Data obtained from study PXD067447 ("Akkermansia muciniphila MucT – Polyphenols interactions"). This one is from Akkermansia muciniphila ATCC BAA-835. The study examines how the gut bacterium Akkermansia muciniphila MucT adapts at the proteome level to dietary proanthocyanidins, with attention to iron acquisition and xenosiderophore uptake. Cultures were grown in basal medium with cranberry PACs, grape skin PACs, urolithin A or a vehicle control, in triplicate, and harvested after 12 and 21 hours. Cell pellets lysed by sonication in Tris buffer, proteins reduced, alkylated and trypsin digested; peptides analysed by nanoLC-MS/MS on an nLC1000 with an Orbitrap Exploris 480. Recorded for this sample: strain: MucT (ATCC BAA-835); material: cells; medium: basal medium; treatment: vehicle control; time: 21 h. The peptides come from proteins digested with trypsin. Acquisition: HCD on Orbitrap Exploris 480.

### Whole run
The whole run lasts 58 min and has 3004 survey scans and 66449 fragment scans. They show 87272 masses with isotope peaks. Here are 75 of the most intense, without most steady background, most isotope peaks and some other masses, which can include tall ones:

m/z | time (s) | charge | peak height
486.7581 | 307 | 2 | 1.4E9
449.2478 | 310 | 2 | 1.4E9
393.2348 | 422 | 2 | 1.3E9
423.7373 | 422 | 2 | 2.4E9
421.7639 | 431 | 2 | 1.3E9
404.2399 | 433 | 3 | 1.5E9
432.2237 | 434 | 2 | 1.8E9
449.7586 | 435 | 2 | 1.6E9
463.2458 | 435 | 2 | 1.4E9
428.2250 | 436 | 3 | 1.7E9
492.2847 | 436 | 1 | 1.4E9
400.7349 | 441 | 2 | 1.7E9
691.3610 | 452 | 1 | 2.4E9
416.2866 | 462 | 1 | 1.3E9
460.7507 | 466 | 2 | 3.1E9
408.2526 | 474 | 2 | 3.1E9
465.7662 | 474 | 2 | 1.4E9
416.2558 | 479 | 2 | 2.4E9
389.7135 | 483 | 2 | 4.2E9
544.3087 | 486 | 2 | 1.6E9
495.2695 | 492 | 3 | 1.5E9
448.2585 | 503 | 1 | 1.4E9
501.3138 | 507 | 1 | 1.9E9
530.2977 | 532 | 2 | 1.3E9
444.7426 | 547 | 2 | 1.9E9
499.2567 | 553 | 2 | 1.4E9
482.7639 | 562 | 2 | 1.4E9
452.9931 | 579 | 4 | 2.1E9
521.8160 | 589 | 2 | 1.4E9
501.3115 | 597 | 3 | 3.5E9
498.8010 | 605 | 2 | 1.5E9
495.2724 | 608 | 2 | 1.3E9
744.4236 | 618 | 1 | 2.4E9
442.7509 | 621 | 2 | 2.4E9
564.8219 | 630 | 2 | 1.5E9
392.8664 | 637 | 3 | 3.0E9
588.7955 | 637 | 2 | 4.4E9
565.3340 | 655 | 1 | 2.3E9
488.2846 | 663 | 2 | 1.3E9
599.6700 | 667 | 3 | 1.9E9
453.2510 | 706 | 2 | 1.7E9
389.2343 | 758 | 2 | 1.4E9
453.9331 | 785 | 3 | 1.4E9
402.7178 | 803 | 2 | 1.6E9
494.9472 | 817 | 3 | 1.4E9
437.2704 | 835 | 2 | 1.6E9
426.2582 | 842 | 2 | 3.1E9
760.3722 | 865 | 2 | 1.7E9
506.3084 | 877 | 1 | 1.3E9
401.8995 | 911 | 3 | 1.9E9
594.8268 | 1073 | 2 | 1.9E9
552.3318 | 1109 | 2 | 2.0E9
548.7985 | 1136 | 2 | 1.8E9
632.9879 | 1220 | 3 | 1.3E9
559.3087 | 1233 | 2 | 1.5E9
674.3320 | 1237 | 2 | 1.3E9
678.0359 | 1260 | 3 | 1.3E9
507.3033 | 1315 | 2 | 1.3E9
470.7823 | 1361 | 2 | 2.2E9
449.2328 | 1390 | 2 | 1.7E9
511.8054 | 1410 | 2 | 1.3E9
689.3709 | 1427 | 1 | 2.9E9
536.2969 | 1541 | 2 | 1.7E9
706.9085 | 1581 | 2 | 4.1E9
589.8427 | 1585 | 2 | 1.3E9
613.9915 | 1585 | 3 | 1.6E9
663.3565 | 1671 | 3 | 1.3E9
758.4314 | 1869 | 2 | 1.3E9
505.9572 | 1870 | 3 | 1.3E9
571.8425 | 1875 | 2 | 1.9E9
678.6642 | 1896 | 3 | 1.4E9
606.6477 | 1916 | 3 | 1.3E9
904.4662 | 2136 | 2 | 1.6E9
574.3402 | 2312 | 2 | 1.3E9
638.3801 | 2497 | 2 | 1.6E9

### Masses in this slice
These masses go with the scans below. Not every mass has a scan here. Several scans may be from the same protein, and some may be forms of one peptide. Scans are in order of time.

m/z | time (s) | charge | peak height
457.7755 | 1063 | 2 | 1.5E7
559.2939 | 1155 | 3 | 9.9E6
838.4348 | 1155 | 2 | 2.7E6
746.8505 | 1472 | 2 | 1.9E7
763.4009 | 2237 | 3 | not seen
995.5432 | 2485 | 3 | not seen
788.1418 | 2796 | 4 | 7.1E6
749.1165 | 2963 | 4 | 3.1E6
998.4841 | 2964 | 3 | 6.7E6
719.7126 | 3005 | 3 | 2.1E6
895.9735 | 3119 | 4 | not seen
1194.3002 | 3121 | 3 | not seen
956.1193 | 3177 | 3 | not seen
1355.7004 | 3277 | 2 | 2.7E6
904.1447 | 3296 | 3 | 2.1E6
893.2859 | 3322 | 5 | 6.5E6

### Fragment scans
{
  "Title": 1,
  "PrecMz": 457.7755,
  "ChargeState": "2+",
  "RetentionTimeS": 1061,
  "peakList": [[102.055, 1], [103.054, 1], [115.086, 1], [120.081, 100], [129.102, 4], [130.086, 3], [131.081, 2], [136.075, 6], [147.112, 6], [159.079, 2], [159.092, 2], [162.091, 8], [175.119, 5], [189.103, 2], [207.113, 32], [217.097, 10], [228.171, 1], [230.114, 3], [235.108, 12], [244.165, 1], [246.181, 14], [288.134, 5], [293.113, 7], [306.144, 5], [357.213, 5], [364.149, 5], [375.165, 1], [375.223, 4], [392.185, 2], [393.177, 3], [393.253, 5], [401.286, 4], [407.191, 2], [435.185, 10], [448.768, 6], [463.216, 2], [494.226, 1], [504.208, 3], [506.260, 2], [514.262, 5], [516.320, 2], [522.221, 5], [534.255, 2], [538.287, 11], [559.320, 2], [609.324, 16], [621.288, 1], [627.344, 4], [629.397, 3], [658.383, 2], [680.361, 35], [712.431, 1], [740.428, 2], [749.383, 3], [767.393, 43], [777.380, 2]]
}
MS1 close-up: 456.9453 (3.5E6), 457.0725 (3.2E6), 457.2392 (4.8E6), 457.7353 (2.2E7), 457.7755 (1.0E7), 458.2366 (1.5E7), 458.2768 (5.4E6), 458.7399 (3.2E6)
Peak assignments:
mz,ion
102.055,a1
175.119,y1
393.253,y6²⁺
401.286,y3
448.768,parent-H2O²⁺
514.262,b4
627.344,b5
629.397,y5
712.431,a6
740.428,b6
Top candidate: ERLDIIR
Confidence: 0.90
Protein: GMP synthase (glutamine-hydrolyzing) (Amuc_0738, B2UQ39)
Probable co-eluting peptide: FSAAYEVK (2+), giving y1 147.112, b2 235.108, y2 246.181, b3 306.144, y3 375.223, y4 538.287, y5 609.324, y6 680.361, y7 767.393

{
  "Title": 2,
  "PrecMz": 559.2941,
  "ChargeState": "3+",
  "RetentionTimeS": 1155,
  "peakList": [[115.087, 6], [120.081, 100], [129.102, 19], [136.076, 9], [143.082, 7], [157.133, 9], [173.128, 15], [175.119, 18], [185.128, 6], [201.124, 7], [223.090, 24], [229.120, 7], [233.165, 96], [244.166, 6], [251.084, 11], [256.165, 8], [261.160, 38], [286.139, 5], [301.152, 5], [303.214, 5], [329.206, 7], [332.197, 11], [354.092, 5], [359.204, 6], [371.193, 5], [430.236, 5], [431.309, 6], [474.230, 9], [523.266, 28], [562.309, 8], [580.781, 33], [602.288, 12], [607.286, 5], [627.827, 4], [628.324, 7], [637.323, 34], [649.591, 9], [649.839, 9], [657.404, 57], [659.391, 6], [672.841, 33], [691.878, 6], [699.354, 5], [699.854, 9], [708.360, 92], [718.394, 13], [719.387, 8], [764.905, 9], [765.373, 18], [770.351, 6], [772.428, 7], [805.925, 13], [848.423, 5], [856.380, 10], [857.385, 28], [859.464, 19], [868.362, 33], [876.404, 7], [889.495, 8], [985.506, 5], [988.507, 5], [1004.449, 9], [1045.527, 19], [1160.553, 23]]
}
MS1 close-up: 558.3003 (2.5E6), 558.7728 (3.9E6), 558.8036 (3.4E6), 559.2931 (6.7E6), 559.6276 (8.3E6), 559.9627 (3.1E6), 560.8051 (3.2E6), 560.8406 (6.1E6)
Peak assignments:
mz,ion
115.087,int. AA-CO
120.081,imm. F
143.082,int. AA
157.133,int. LA-CO
175.119,y1
185.128,int. LA
201.124,int. LD-CO
229.120,int. LD
233.165,a2
256.165,int. LAA
261.160,b2
286.139,int. LDG
303.214,y2
329.206,y5²⁺
332.197,b3
371.193,int. AALD
430.236,y7²⁺
431.309,y3
523.266,y9²⁺
580.781,y10²⁺
628.324,y11-H2O²⁺
637.323,y11²⁺
657.404,y5
672.841,y12²⁺
699.354,y13-H2O²⁺
699.854,y13-H2O²⁺ iso1
708.360,y13²⁺
764.905,y14²⁺
772.428,y6
859.464,y7
988.507,y8
1045.527,y9
1160.553,y10
Top candidate: FLAALDGESDPEKKR
Confidence: 0.99
Protein: GMP synthase (glutamine-hydrolyzing) (Amuc_0738, B2UQ39)

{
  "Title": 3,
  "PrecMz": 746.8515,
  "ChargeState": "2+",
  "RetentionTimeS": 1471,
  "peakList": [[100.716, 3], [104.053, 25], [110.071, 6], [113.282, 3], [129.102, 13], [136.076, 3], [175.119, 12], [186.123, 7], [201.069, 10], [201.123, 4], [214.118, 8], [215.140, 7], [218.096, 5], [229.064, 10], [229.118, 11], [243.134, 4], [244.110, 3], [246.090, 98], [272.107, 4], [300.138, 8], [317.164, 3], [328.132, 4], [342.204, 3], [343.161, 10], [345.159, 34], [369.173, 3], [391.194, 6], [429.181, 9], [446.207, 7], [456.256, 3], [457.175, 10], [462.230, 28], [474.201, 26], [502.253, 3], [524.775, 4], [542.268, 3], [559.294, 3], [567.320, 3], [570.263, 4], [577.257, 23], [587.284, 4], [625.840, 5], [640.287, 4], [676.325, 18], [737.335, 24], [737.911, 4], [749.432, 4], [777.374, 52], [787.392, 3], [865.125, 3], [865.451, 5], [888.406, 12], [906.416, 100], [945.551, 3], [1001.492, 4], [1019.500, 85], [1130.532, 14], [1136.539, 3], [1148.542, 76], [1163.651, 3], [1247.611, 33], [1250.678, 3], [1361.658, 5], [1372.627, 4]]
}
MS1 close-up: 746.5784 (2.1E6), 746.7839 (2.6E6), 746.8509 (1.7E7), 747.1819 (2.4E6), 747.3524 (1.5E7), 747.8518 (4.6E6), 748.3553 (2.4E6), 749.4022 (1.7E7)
Peak assignments:
mz,ion
104.053,imm. M
175.119,y1
186.123,int. NV-CO
201.123,int. TV
214.118,int. NV
215.140,int. EI-CO
218.096,a2
229.064,b2-NH3
229.118,int. VE
243.134,int. EI
246.090,b2
317.164,a3
328.132,b3-NH3
342.204,int. VEI
343.161,int. NVE
345.159,b3
391.194,y3
446.207,a4
457.175,b4-NH3
462.230,y4
474.201,b4
559.294,a5
570.263,b5-NH3
577.257,y5
587.284,b5
676.325,y6
777.374,y7
888.406,y8-H2O
906.416,y8
1001.492,y9-H2O
1019.500,y9
1130.532,y10-H2O
1148.542,y10
1247.611,y11
1361.658,y12
Top candidate: MNVEIETVDASER
Confidence: 0.99
Protein: GMP synthase (glutamine-hydrolyzing) (Amuc_0738, B2UQ39)

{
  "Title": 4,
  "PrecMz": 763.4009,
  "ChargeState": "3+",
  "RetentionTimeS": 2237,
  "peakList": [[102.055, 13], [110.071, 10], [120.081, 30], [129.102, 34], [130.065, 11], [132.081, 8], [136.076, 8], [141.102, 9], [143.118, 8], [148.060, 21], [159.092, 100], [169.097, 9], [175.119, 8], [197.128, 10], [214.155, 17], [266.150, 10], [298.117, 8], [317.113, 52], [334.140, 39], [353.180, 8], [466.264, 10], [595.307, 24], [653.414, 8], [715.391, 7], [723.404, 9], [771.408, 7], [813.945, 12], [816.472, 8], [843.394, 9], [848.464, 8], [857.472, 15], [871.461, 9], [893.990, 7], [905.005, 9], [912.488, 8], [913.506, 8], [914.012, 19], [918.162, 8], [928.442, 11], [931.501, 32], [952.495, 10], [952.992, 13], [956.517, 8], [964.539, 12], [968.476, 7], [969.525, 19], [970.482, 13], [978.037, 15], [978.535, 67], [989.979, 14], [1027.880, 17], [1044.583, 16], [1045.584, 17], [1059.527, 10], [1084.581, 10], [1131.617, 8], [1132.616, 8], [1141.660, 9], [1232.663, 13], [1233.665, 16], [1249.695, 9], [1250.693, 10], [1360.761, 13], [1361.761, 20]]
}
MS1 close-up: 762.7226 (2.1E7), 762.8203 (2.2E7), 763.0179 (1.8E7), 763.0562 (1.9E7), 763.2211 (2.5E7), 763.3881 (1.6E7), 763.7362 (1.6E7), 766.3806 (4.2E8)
Peak assignments:
mz,ion
102.055,imm. E
136.076,imm. Y
143.118,a2
148.060,y1
159.092,imm. W
266.150,int. PPA
334.140,y2
353.180,int. PPAS
466.264,int. PPASI
595.307,int. PPASIE
653.414,b6
816.472,b7
848.464,b16-NH3²⁺
905.005,b17-NH3²⁺
913.506,b17²⁺
928.442,y8
931.501,b8
969.525,b18-NH3²⁺
978.037,b18²⁺
1044.583,b9
1045.584,b9 iso1
1131.617,b10
1132.616,b10 iso1
1232.663,b11
1233.665,b11 iso1
1360.761,b12
1361.761,b12 iso1
Top candidate: GINRVLYDISTKPPASIEWE
Confidence: 0.99
Protein: GMP synthase (glutamine-hydrolyzing) (Amuc_0738, B2UQ39)

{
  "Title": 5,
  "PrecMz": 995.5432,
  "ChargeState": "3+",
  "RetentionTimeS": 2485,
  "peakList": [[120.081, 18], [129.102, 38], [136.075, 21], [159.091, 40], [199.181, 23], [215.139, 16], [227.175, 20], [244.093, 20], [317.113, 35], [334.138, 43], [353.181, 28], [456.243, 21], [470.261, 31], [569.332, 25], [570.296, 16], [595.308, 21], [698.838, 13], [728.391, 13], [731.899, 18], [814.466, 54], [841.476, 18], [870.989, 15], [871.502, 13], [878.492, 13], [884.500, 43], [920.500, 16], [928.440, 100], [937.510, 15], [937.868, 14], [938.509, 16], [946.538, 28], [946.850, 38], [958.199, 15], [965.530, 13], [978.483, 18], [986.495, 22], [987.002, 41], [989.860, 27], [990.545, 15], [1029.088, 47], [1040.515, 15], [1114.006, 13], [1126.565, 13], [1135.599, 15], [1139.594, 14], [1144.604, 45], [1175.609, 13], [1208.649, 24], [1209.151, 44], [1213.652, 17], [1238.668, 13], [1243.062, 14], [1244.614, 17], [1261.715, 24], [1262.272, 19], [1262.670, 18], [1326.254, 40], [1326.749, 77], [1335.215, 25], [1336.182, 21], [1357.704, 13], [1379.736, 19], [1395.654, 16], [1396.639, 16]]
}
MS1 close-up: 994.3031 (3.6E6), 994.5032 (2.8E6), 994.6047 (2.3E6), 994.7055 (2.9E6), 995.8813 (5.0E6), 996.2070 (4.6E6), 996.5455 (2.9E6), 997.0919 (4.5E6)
Compared with scan 4, the neutral mass is about 696.43 Da heavier. Shared peaks include that scan's y2 and y8. Moved by the same mass, divided by the ion's charge: scan 4's b17²⁺ to 1261.715 (b23²⁺ here), b18²⁺ to 1326.254 (b24²⁺ here).
Peak assignments:
mz,ion
136.075,imm. Y
159.091,imm. W
199.181,a2
227.175,b2
244.093,int. NE
334.138,y2
353.181,int. PPAS
456.243,int. LNEV
470.261,b4
569.332,b5
570.296,y10-H2O²⁺
595.308,int. PPASIE
814.466,b14²⁺
870.989,b15²⁺
928.440,y8
989.860,parent-NH3³⁺
1029.088,b18²⁺
1135.599,y20-H2O²⁺
1139.594,y10-H2O
1144.604,y20²⁺
1208.649,y21²⁺
1209.151,y21²⁺ iso1
1244.614,y11
1261.715,b23²⁺
1326.254,b24²⁺
1326.749,b24²⁺ iso1
1357.704,y12
1379.736,y24²⁺
Top candidate: ILNEVKGINRVLYDISTKPPASIEWE
Confidence: 0.90
Protein: GMP synthase (glutamine-hydrolyzing) (Amuc_0738, B2UQ39)

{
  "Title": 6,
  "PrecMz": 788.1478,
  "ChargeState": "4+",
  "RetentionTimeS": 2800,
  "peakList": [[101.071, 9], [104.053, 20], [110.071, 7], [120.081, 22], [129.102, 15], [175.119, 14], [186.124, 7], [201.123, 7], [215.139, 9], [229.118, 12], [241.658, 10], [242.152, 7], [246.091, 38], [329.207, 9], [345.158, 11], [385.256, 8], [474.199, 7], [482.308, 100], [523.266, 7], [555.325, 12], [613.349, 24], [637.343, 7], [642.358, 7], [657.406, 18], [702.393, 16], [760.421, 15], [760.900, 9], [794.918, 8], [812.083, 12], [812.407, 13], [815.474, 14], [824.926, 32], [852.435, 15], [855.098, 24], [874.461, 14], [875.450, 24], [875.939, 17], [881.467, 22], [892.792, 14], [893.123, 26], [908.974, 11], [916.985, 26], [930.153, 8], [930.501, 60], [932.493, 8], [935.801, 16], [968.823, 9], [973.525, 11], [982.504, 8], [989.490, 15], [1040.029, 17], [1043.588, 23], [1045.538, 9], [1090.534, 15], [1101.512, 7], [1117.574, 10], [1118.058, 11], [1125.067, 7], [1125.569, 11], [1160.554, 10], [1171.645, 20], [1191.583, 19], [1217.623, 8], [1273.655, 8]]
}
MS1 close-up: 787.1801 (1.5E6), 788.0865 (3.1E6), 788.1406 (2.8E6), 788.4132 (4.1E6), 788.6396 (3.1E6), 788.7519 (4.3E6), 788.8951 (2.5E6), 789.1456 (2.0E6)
Compared with scan 2, the neutral mass is about 1473.70 Da heavier. Recurring here: scan 2's y1, y5, y5²⁺, y9, y9²⁺ and y10.
Peak assignments:
mz,ion
104.053,imm. M
120.081,imm. F
175.119,y1
246.091,b2
329.207,y5²⁺
345.158,b3
474.199,b4
523.266,y9²⁺
657.406,y5
812.083,y22³⁺
855.098,y23³⁺
892.792,y24³⁺
893.123,y24³⁺ iso1
935.801,y25³⁺
968.823,y26³⁺
1045.538,y9
1117.574,y20²⁺
1160.554,y10
1217.623,y22²⁺
1273.655,y11
Top candidate: MNVEIETVDASERFLAALDGESDPEKKR
Confidence: 0.90
Protein: GMP synthase (glutamine-hydrolyzing) (Amuc_0738, B2UQ39)
Probable co-eluting peptide: RLGIDFLDLQTTDNFMPPLR (3+), giving y3 385.256, y4 482.308, b5 555.325, y5 613.349, b6 702.393, y6 760.421, b7 815.474, y7 874.461, b8 930.501, y8 989.490, b9 1043.588, y9 1090.534, b10 1171.645, y10 1191.583

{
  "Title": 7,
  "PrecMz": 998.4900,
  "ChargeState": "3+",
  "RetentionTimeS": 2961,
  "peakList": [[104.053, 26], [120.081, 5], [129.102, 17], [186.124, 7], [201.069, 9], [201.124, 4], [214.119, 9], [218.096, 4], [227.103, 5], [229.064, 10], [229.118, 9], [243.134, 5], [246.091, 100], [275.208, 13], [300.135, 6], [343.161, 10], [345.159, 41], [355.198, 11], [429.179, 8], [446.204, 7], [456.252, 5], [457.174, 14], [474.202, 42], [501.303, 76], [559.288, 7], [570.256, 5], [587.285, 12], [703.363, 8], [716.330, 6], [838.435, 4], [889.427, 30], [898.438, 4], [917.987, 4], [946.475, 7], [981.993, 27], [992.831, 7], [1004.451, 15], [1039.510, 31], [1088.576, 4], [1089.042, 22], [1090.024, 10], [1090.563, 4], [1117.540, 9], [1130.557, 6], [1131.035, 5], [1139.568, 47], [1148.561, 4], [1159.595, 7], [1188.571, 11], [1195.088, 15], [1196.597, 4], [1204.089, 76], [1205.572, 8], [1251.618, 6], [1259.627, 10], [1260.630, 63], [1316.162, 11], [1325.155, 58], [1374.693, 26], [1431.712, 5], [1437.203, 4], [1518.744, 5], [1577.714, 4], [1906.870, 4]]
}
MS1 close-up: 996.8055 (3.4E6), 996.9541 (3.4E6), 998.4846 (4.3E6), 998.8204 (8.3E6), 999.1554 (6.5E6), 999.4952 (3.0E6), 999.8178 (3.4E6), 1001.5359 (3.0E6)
Against scan 6, this peptide measures about 156.11 Da lighter. Recurring here: that scan's b2, b3 and b4. Shifted by that mass, divided by the ion's charge: that scan's y5 to 501.303 (y4 here), y9 to 889.427 (y8 here), y10 to 1004.451 (y9 here), y11 to 1117.540 (y10 here), y20²⁺ to 1039.510 (y19²⁺ here).
Peak assignments:
mz,ion
104.053,imm. M
120.081,imm. F
129.102,y1-H2O
186.124,int. NV-CO
201.124,int. TV
214.119,int. NV
218.096,a2
227.103,int. PE
229.064,b2-NH3
229.118,int. VE
243.134,int. EI
246.091,b2
275.208,y2
343.161,int. NVE
345.159,b3
355.198,int. PEK
446.204,a4
457.174,b4-NH3
474.202,b4
501.303,y4
559.288,a5
570.256,b5-NH3
587.285,b5
703.363,y6
716.330,b6
838.435,y15²⁺
889.427,y8
898.438,b8-H2O
946.475,y17²⁺
981.993,y18²⁺
1004.451,y9
1039.510,y19²⁺
1089.042,y20²⁺
1117.540,y10
1130.557,y21-H2O²⁺
1139.568,y21²⁺
1188.571,y11
1195.088,y22-H2O²⁺
1204.089,y22²⁺
1251.618,y23-H2O²⁺
1259.627,y12
1260.630,y23²⁺
1325.155,y24²⁺
1374.693,y25²⁺
1431.712,y26²⁺
Top candidate: MNVEIETVDASERFLAALDGESDPEKK
Confidence: 0.99
Protein: GMP synthase (glutamine-hydrolyzing) (Amuc_0738, B2UQ39)

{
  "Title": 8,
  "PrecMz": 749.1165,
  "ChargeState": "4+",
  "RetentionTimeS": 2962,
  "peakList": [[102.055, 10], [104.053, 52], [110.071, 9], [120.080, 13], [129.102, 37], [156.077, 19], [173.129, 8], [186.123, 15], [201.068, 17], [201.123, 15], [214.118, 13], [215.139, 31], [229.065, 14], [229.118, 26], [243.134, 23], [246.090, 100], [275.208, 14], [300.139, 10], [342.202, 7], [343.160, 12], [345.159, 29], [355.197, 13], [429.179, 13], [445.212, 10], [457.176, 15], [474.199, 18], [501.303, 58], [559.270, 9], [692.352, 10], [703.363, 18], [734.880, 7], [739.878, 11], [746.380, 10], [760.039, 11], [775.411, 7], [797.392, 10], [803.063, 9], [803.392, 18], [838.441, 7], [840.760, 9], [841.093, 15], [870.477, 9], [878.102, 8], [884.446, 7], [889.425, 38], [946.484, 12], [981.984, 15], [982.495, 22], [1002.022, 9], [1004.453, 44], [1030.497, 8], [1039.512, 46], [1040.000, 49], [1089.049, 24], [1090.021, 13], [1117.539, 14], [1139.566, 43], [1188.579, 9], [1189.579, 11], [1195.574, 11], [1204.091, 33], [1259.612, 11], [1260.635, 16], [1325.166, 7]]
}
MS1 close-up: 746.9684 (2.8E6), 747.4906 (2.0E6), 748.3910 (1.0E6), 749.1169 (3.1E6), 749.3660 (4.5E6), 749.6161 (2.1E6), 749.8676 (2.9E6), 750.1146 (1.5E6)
Same neutral mass as scan 7, at another charge and at about the same time. Recurring here: that scan's y17²⁺, y18²⁺, y19²⁺, y20²⁺, y21²⁺, y22²⁺, y23²⁺ and y24²⁺.
Peak assignments:
mz,ion
102.055,imm. E
104.053,imm. M
120.080,imm. F
129.102,y1-H2O
173.129,int. TV-CO
186.123,int. NV-CO
201.123,int. TV
214.118,int. NV
215.139,int. EI-CO
229.065,b2-NH3
229.118,int. VE
243.134,int. EI
246.090,b2
275.208,y2
342.202,int. VEI
343.160,int. NVE
345.159,b3
355.197,int. PEK
445.212,y8²⁺
457.176,b4-NH3
474.199,b4
501.303,y4
559.270,y10²⁺
703.363,y6
760.039,y21³⁺
803.063,y22³⁺
803.392,y22³⁺ iso1
838.441,y15²⁺
840.760,y23³⁺
841.093,y23³⁺ iso1
889.425,y8
946.484,y17²⁺
981.984,y18²⁺
982.495,y18²⁺ iso1
1004.453,y9
1030.497,y19-H2O²⁺
1039.512,y19²⁺
1089.049,y20²⁺
1117.539,y10
1139.566,y21²⁺
1188.579,y11
1189.579,b22²⁺
1195.574,y22-NH3²⁺
1204.091,y22²⁺
1259.612,y12
1260.635,y23²⁺
1325.166,y24²⁺
Top candidate: MNVEIETVDASERFLAALDGESDPEKK
Confidence: 0.99
Protein: GMP synthase (glutamine-hydrolyzing) (Amuc_0738, B2UQ39)

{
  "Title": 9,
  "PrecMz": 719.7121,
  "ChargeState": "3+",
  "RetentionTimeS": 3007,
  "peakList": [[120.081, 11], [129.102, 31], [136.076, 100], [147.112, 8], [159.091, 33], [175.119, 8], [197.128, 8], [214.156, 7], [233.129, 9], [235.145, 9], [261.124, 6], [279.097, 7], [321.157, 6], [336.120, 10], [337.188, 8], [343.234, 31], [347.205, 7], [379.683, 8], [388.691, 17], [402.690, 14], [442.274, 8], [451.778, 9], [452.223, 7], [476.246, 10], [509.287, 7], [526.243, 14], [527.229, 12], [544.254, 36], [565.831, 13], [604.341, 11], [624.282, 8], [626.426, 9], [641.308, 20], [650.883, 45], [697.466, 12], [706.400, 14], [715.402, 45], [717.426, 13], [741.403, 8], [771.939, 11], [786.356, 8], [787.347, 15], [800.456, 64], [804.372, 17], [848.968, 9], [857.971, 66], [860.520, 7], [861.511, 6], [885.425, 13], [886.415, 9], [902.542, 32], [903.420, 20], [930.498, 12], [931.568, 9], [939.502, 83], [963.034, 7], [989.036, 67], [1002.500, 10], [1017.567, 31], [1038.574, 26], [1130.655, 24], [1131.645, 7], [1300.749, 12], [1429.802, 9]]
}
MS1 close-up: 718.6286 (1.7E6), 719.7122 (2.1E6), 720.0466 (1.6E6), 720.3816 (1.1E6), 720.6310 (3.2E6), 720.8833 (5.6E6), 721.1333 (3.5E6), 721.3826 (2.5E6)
Peak assignments:
mz,ion
129.102,y1-H2O
136.076,imm. Y
147.112,y1
159.091,imm. W
343.234,y3
626.426,y6
697.466,y7
786.356,b13-NH3²⁺
860.520,y8
931.568,y9
989.036,y17-NH3²⁺
Top candidate: YGWYDKVWQAYAGLIPVK
Confidence: 0.90
Protein: GMP synthase (glutamine-hydrolyzing) (Amuc_0738, B2UQ39)
Probable co-eluting peptide: QLGMNPYVVYDGLEGLIDGKIKEATR (4+), giving y1 175.119, y3 347.205, y4 476.246, b5 544.254, y5 604.341, b6 641.308, y6 717.426, b7 804.372, y8 902.542, y9 1017.567, y10 1130.655, y13 1429.802

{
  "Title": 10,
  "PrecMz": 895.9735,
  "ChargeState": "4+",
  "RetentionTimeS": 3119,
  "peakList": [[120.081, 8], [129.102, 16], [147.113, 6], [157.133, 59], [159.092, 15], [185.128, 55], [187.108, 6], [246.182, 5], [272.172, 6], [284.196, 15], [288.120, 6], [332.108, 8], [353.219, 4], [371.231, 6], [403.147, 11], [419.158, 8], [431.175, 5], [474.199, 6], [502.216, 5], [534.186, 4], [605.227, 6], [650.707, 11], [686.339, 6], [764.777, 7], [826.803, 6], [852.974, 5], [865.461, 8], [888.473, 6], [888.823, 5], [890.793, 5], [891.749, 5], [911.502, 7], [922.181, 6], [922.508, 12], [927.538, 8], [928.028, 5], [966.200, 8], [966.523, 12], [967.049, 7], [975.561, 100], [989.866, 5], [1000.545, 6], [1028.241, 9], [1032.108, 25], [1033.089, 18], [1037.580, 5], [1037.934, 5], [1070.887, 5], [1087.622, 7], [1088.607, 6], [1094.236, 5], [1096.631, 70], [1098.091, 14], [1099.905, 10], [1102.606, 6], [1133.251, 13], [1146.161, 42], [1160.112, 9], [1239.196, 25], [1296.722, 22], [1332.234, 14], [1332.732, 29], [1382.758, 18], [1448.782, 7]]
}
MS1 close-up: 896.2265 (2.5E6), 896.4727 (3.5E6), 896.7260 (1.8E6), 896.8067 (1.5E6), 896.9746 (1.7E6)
Peak assignments:
mz,ion
129.102,y1-H2O
147.113,y1
157.133,a2
159.092,imm. W
185.128,b2
187.108,int. VS
246.182,y2
284.196,b3
288.120,int. TAD
332.108,int. SED
353.219,b4-H2O
371.231,b4
403.147,int. SEDA
419.158,int. DAMT
474.199,int. TADW
650.707,y17³⁺
686.339,b7
922.181,y24³⁺
922.508,y24³⁺ iso1
967.049,y17-NH3²⁺
975.561,y17²⁺
1032.108,y18²⁺
1070.887,y28³⁺
1087.622,y19-H2O²⁺
1096.631,y19²⁺
1099.905,y29³⁺
1146.161,y20²⁺
1239.196,y21²⁺
1296.722,y22²⁺
1332.234,y23²⁺
1332.732,y23²⁺ iso1
1382.758,y24²⁺
Top candidate: AIVSEDAMTADWVELPPALLRETSNRILNEVK
Confidence: 0.90
Protein: GMP synthase (glutamine-hydrolyzing) (Amuc_0738, B2UQ39)

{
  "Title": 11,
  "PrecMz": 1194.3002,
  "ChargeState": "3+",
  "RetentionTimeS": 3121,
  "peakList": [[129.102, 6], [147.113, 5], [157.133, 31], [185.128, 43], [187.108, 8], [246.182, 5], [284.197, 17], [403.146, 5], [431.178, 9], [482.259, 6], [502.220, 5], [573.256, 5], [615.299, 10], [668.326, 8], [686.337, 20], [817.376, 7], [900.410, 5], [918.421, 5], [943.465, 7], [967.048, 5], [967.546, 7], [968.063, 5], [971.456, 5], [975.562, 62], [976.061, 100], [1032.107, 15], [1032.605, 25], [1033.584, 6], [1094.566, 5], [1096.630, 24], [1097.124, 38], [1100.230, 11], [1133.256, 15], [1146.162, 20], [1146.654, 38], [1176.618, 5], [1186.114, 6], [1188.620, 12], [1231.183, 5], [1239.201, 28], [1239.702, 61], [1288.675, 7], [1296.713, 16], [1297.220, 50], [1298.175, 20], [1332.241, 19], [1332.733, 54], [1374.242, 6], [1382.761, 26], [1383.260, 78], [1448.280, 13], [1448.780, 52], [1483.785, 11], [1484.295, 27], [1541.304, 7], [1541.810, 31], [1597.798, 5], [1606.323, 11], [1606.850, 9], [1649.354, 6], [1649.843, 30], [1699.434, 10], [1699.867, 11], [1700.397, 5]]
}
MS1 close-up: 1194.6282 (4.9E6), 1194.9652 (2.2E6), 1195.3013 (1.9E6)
The same neutral mass as scan 10, in a different charge state and at about the same time. Recurring here: that scan's y17²⁺, y18²⁺, y19²⁺, y20²⁺, y21²⁺, y22²⁺, y23²⁺ and y24²⁺.
Peak assignments:
mz,ion
129.102,y1-H2O
147.113,y1
157.133,a2
185.128,b2
246.182,y2
284.197,b3
403.146,int. SEDA
431.178,int. VSED
482.259,b5-H2O
615.299,b6
668.326,b7-H2O
686.337,b7
817.376,b8
900.410,b9-H2O
918.421,b9
967.048,y17-NH3²⁺
967.546,y17-NH3²⁺ iso1
971.456,b10-H2O
975.562,y17²⁺
976.061,y17²⁺ iso1
1032.107,y18²⁺
1032.605,y18²⁺ iso1
1096.630,y19²⁺
1097.124,y19²⁺ iso1
1146.162,y20²⁺
1188.620,parent-NH3³⁺
1239.201,y21²⁺
1239.702,y21²⁺ iso1
1296.713,y22²⁺
1332.241,y23²⁺
1332.733,y23²⁺ iso1
1374.242,y24-NH3²⁺
1382.761,y24²⁺
1383.260,y24²⁺ iso1
1448.280,y25²⁺
1483.785,y26²⁺
1484.295,y26²⁺ iso1
1541.304,y27²⁺
1649.354,y29²⁺
Top candidate: AIVSEDAMTADWVELPPALLRETSNRILNEVK
Confidence: 0.90
Protein: GMP synthase (glutamine-hydrolyzing) (Amuc_0738, B2UQ39)

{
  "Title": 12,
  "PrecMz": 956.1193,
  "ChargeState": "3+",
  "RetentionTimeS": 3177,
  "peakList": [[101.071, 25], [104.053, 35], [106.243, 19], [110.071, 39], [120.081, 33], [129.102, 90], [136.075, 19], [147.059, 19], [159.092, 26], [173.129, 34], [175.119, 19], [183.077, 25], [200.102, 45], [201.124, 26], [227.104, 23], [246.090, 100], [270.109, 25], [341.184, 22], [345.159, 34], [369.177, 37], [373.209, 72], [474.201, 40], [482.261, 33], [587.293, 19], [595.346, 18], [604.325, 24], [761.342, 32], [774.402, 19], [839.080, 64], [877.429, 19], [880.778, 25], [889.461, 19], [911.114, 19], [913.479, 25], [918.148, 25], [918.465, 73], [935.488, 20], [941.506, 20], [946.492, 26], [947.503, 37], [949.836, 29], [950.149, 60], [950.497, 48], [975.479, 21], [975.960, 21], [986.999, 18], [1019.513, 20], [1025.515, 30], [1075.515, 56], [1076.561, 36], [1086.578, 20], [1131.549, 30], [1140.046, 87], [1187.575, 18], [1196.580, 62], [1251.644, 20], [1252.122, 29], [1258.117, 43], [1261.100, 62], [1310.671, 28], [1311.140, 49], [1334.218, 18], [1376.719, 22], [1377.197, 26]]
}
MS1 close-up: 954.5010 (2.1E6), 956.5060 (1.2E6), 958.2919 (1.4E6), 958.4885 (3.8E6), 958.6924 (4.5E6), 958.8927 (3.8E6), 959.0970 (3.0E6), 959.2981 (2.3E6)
Peak assignments:
mz,ion
104.053,imm. M
120.081,imm. F
129.102,y1-H2O
246.090,b2
345.159,b3
373.209,y3
474.201,b4
587.293,b5
761.342,y7
986.999,b18-NH3²⁺
1075.515,y20²⁺
1140.046,y21²⁺
1187.575,y22-H2O²⁺
1196.580,y22²⁺
1261.100,y23²⁺
Top candidate: MNVEIETVDASERFLAALDGESDPEK at M+1
Confidence: 0.90
Protein: GMP synthase (glutamine-hydrolyzing) (Amuc_0738, B2UQ39)

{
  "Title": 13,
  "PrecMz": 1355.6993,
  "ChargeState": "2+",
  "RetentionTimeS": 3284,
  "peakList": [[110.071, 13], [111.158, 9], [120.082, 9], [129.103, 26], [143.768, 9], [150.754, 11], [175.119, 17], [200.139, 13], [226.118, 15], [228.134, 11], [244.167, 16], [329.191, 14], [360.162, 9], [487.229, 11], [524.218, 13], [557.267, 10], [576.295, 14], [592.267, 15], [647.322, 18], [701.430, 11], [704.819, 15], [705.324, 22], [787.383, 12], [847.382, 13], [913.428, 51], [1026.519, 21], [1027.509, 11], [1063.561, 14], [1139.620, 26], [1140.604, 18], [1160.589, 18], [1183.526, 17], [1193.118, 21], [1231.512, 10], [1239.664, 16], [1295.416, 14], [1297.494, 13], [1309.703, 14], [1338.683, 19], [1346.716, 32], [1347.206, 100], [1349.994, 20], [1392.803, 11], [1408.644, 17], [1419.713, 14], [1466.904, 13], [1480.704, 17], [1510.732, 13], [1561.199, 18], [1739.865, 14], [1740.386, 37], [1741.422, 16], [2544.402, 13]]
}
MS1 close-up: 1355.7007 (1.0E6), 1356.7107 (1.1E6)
Peak assignments:
mz,ion
110.071,imm. H
175.119,y1
200.139,a2
228.134,b2
487.229,b5
576.295,y5
647.322,y6
787.383,b9
913.428,y8
1026.519,y9
1139.620,y10
1309.703,y12
1346.716,parent-H2O²⁺
1347.206,parent-NH3²⁺
Top candidate: QVVCGVSGGVDSTVLAVLLHEAGVNMR
Confidence: 0.90
Protein: GMP synthase (glutamine-hydrolyzing) (Amuc_0738, B2UQ39)

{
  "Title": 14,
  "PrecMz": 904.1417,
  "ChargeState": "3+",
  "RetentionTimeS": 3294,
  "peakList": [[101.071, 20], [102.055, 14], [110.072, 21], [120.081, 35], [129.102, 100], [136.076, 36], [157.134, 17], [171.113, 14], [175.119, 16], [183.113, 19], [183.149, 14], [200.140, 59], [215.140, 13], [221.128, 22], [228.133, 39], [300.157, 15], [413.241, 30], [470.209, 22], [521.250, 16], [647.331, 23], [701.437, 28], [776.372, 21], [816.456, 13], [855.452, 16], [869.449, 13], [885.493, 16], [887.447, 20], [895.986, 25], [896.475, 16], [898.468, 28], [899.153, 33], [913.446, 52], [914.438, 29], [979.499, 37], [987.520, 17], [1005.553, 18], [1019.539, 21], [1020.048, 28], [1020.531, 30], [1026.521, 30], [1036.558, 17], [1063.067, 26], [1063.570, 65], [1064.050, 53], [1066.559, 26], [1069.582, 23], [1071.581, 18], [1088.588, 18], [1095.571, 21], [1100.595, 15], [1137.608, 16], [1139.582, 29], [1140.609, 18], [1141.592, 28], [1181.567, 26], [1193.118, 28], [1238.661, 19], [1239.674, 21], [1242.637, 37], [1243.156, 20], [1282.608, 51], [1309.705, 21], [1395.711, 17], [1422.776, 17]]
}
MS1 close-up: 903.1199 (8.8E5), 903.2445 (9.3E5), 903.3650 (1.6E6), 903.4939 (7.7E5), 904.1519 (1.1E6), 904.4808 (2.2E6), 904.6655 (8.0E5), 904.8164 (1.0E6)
Same neutral mass as scan 13, in a different charge state and at about the same time. Recurring here: scan 13's b2, y1, y6, y8, y9 and y12.
Peak assignments:
mz,ion
101.071,a1
102.055,imm. E
110.072,imm. H
175.119,y1
200.140,a2
228.133,b2
470.209,b5-NH3
647.331,y6
776.372,y7
898.468,parent-NH3³⁺
913.446,y8
1019.539,y20²⁺
1020.048,y20²⁺ iso1
1026.521,y9
1063.067,y21²⁺
1137.608,b24-NH3²⁺
1139.582,y10
1238.661,y11
1239.674,y11 iso1
1309.705,y12
1422.776,y13
Top candidate: QVVCGVSGGVDSTVLAVLLHEAGVNMR
Confidence: 0.90
Protein: GMP synthase (glutamine-hydrolyzing) (Amuc_0738, B2UQ39)

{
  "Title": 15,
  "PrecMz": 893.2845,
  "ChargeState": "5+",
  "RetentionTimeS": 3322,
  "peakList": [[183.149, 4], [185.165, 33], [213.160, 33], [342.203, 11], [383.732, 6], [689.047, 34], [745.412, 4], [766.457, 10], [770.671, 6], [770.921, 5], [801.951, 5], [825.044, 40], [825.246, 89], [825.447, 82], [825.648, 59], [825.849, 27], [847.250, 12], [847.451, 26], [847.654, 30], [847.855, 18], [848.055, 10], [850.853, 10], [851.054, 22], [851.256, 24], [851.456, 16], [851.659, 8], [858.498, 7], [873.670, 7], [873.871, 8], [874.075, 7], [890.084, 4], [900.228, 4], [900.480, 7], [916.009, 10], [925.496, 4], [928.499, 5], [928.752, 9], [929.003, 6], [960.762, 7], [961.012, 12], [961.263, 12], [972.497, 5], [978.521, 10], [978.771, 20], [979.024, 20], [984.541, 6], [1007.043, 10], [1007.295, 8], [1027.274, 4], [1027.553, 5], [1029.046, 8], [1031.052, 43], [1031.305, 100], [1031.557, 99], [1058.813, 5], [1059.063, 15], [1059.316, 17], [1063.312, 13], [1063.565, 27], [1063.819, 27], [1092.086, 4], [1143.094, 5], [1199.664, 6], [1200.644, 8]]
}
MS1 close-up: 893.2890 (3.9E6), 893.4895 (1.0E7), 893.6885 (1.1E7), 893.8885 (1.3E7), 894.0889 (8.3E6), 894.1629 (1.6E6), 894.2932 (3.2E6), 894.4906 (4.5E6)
Peak assignments:
mz,ion
185.165,a2
213.160,b2
342.203,b3
383.732,y8²⁺
689.047,y18³⁺
745.412,y13²⁺
766.457,y8
801.951,y14²⁺
825.044,y37⁵⁺
825.246,y37⁵⁺ iso1
825.447,y37⁵⁺ iso2
825.648,y37⁵⁺ iso3
850.853,y38⁵⁺
851.054,y38⁵⁺ iso1
851.256,y38⁵⁺ iso2
851.456,y38⁵⁺ iso3
858.498,y15²⁺
916.009,y16²⁺
984.541,y17²⁺
1143.094,b21²⁺
Top candidate: VLEPLAELFKDEVRELGASMGIPHDILWRHPFPGPGLAVR
Confidence: 0.90
Protein: GMP synthase (glutamine-hydrolyzing) (Amuc_0738, B2UQ39)

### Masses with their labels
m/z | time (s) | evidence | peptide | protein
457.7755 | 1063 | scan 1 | ERLDIIR | GMP synthase (glutamine-hydrolyzing) (B2UQ39)
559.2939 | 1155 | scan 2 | FLAALDGESDPEKKR | GMP synthase (glutamine-hydrolyzing) (B2UQ39)
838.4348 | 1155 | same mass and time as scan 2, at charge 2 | FLAALDGESDPEKKR | GMP synthase (glutamine-hydrolyzing) (B2UQ39)
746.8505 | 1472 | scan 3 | MNVEIETVDASER | GMP synthase (glutamine-hydrolyzing) (B2UQ39)
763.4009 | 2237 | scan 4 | GINRVLYDISTKPPASIEWE | GMP synthase (glutamine-hydrolyzing) (B2UQ39)
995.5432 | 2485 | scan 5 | ILNEVKGINRVLYDISTKPPASIEWE | GMP synthase (glutamine-hydrolyzing) (B2UQ39)
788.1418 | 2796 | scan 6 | MNVEIETVDASERFLAALDGESDPEKKR | GMP synthase (glutamine-hydrolyzing) (B2UQ39)
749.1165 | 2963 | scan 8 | MNVEIETVDASERFLAALDGESDPEKK | GMP synthase (glutamine-hydrolyzing) (B2UQ39)
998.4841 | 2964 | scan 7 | MNVEIETVDASERFLAALDGESDPEKK | GMP synthase (glutamine-hydrolyzing) (B2UQ39)
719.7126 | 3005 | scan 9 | YGWYDKVWQAYAGLIPVK | GMP synthase (glutamine-hydrolyzing) (B2UQ39)
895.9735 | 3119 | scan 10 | AIVSEDAMTADWVELPPALLRETSNRILNEVK | GMP synthase (glutamine-hydrolyzing) (B2UQ39)
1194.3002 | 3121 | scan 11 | AIVSEDAMTADWVELPPALLRETSNRILNEVK | GMP synthase (glutamine-hydrolyzing) (B2UQ39)
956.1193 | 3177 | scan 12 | MNVEIETVDASERFLAALDGESDPEK at M+1 | GMP synthase (glutamine-hydrolyzing) (B2UQ39)
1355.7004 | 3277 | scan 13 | QVVCGVSGGVDSTVLAVLLHEAGVNMR | GMP synthase (glutamine-hydrolyzing) (B2UQ39)
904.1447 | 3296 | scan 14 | QVVCGVSGGVDSTVLAVLLHEAGVNMR | GMP synthase (glutamine-hydrolyzing) (B2UQ39)
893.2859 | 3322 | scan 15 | VLEPLAELFKDEVRELGASMGIPHDILWRHPFPGPGLAVR | GMP synthase (glutamine-hydrolyzing) (B2UQ39)

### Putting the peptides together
- Scans 1, 2, 3, 4, 5, 6, 7, 8, 9, 10, 11, 12, 13, 14 and 15: 12 peptides of GMP synthase (glutamine-hydrolyzing) (Amuc_0738, B2UQ39). These scans cover residues 214-240, 264-291, 354-393, 401-407, 420-437 and 456-507 of its 507 residues.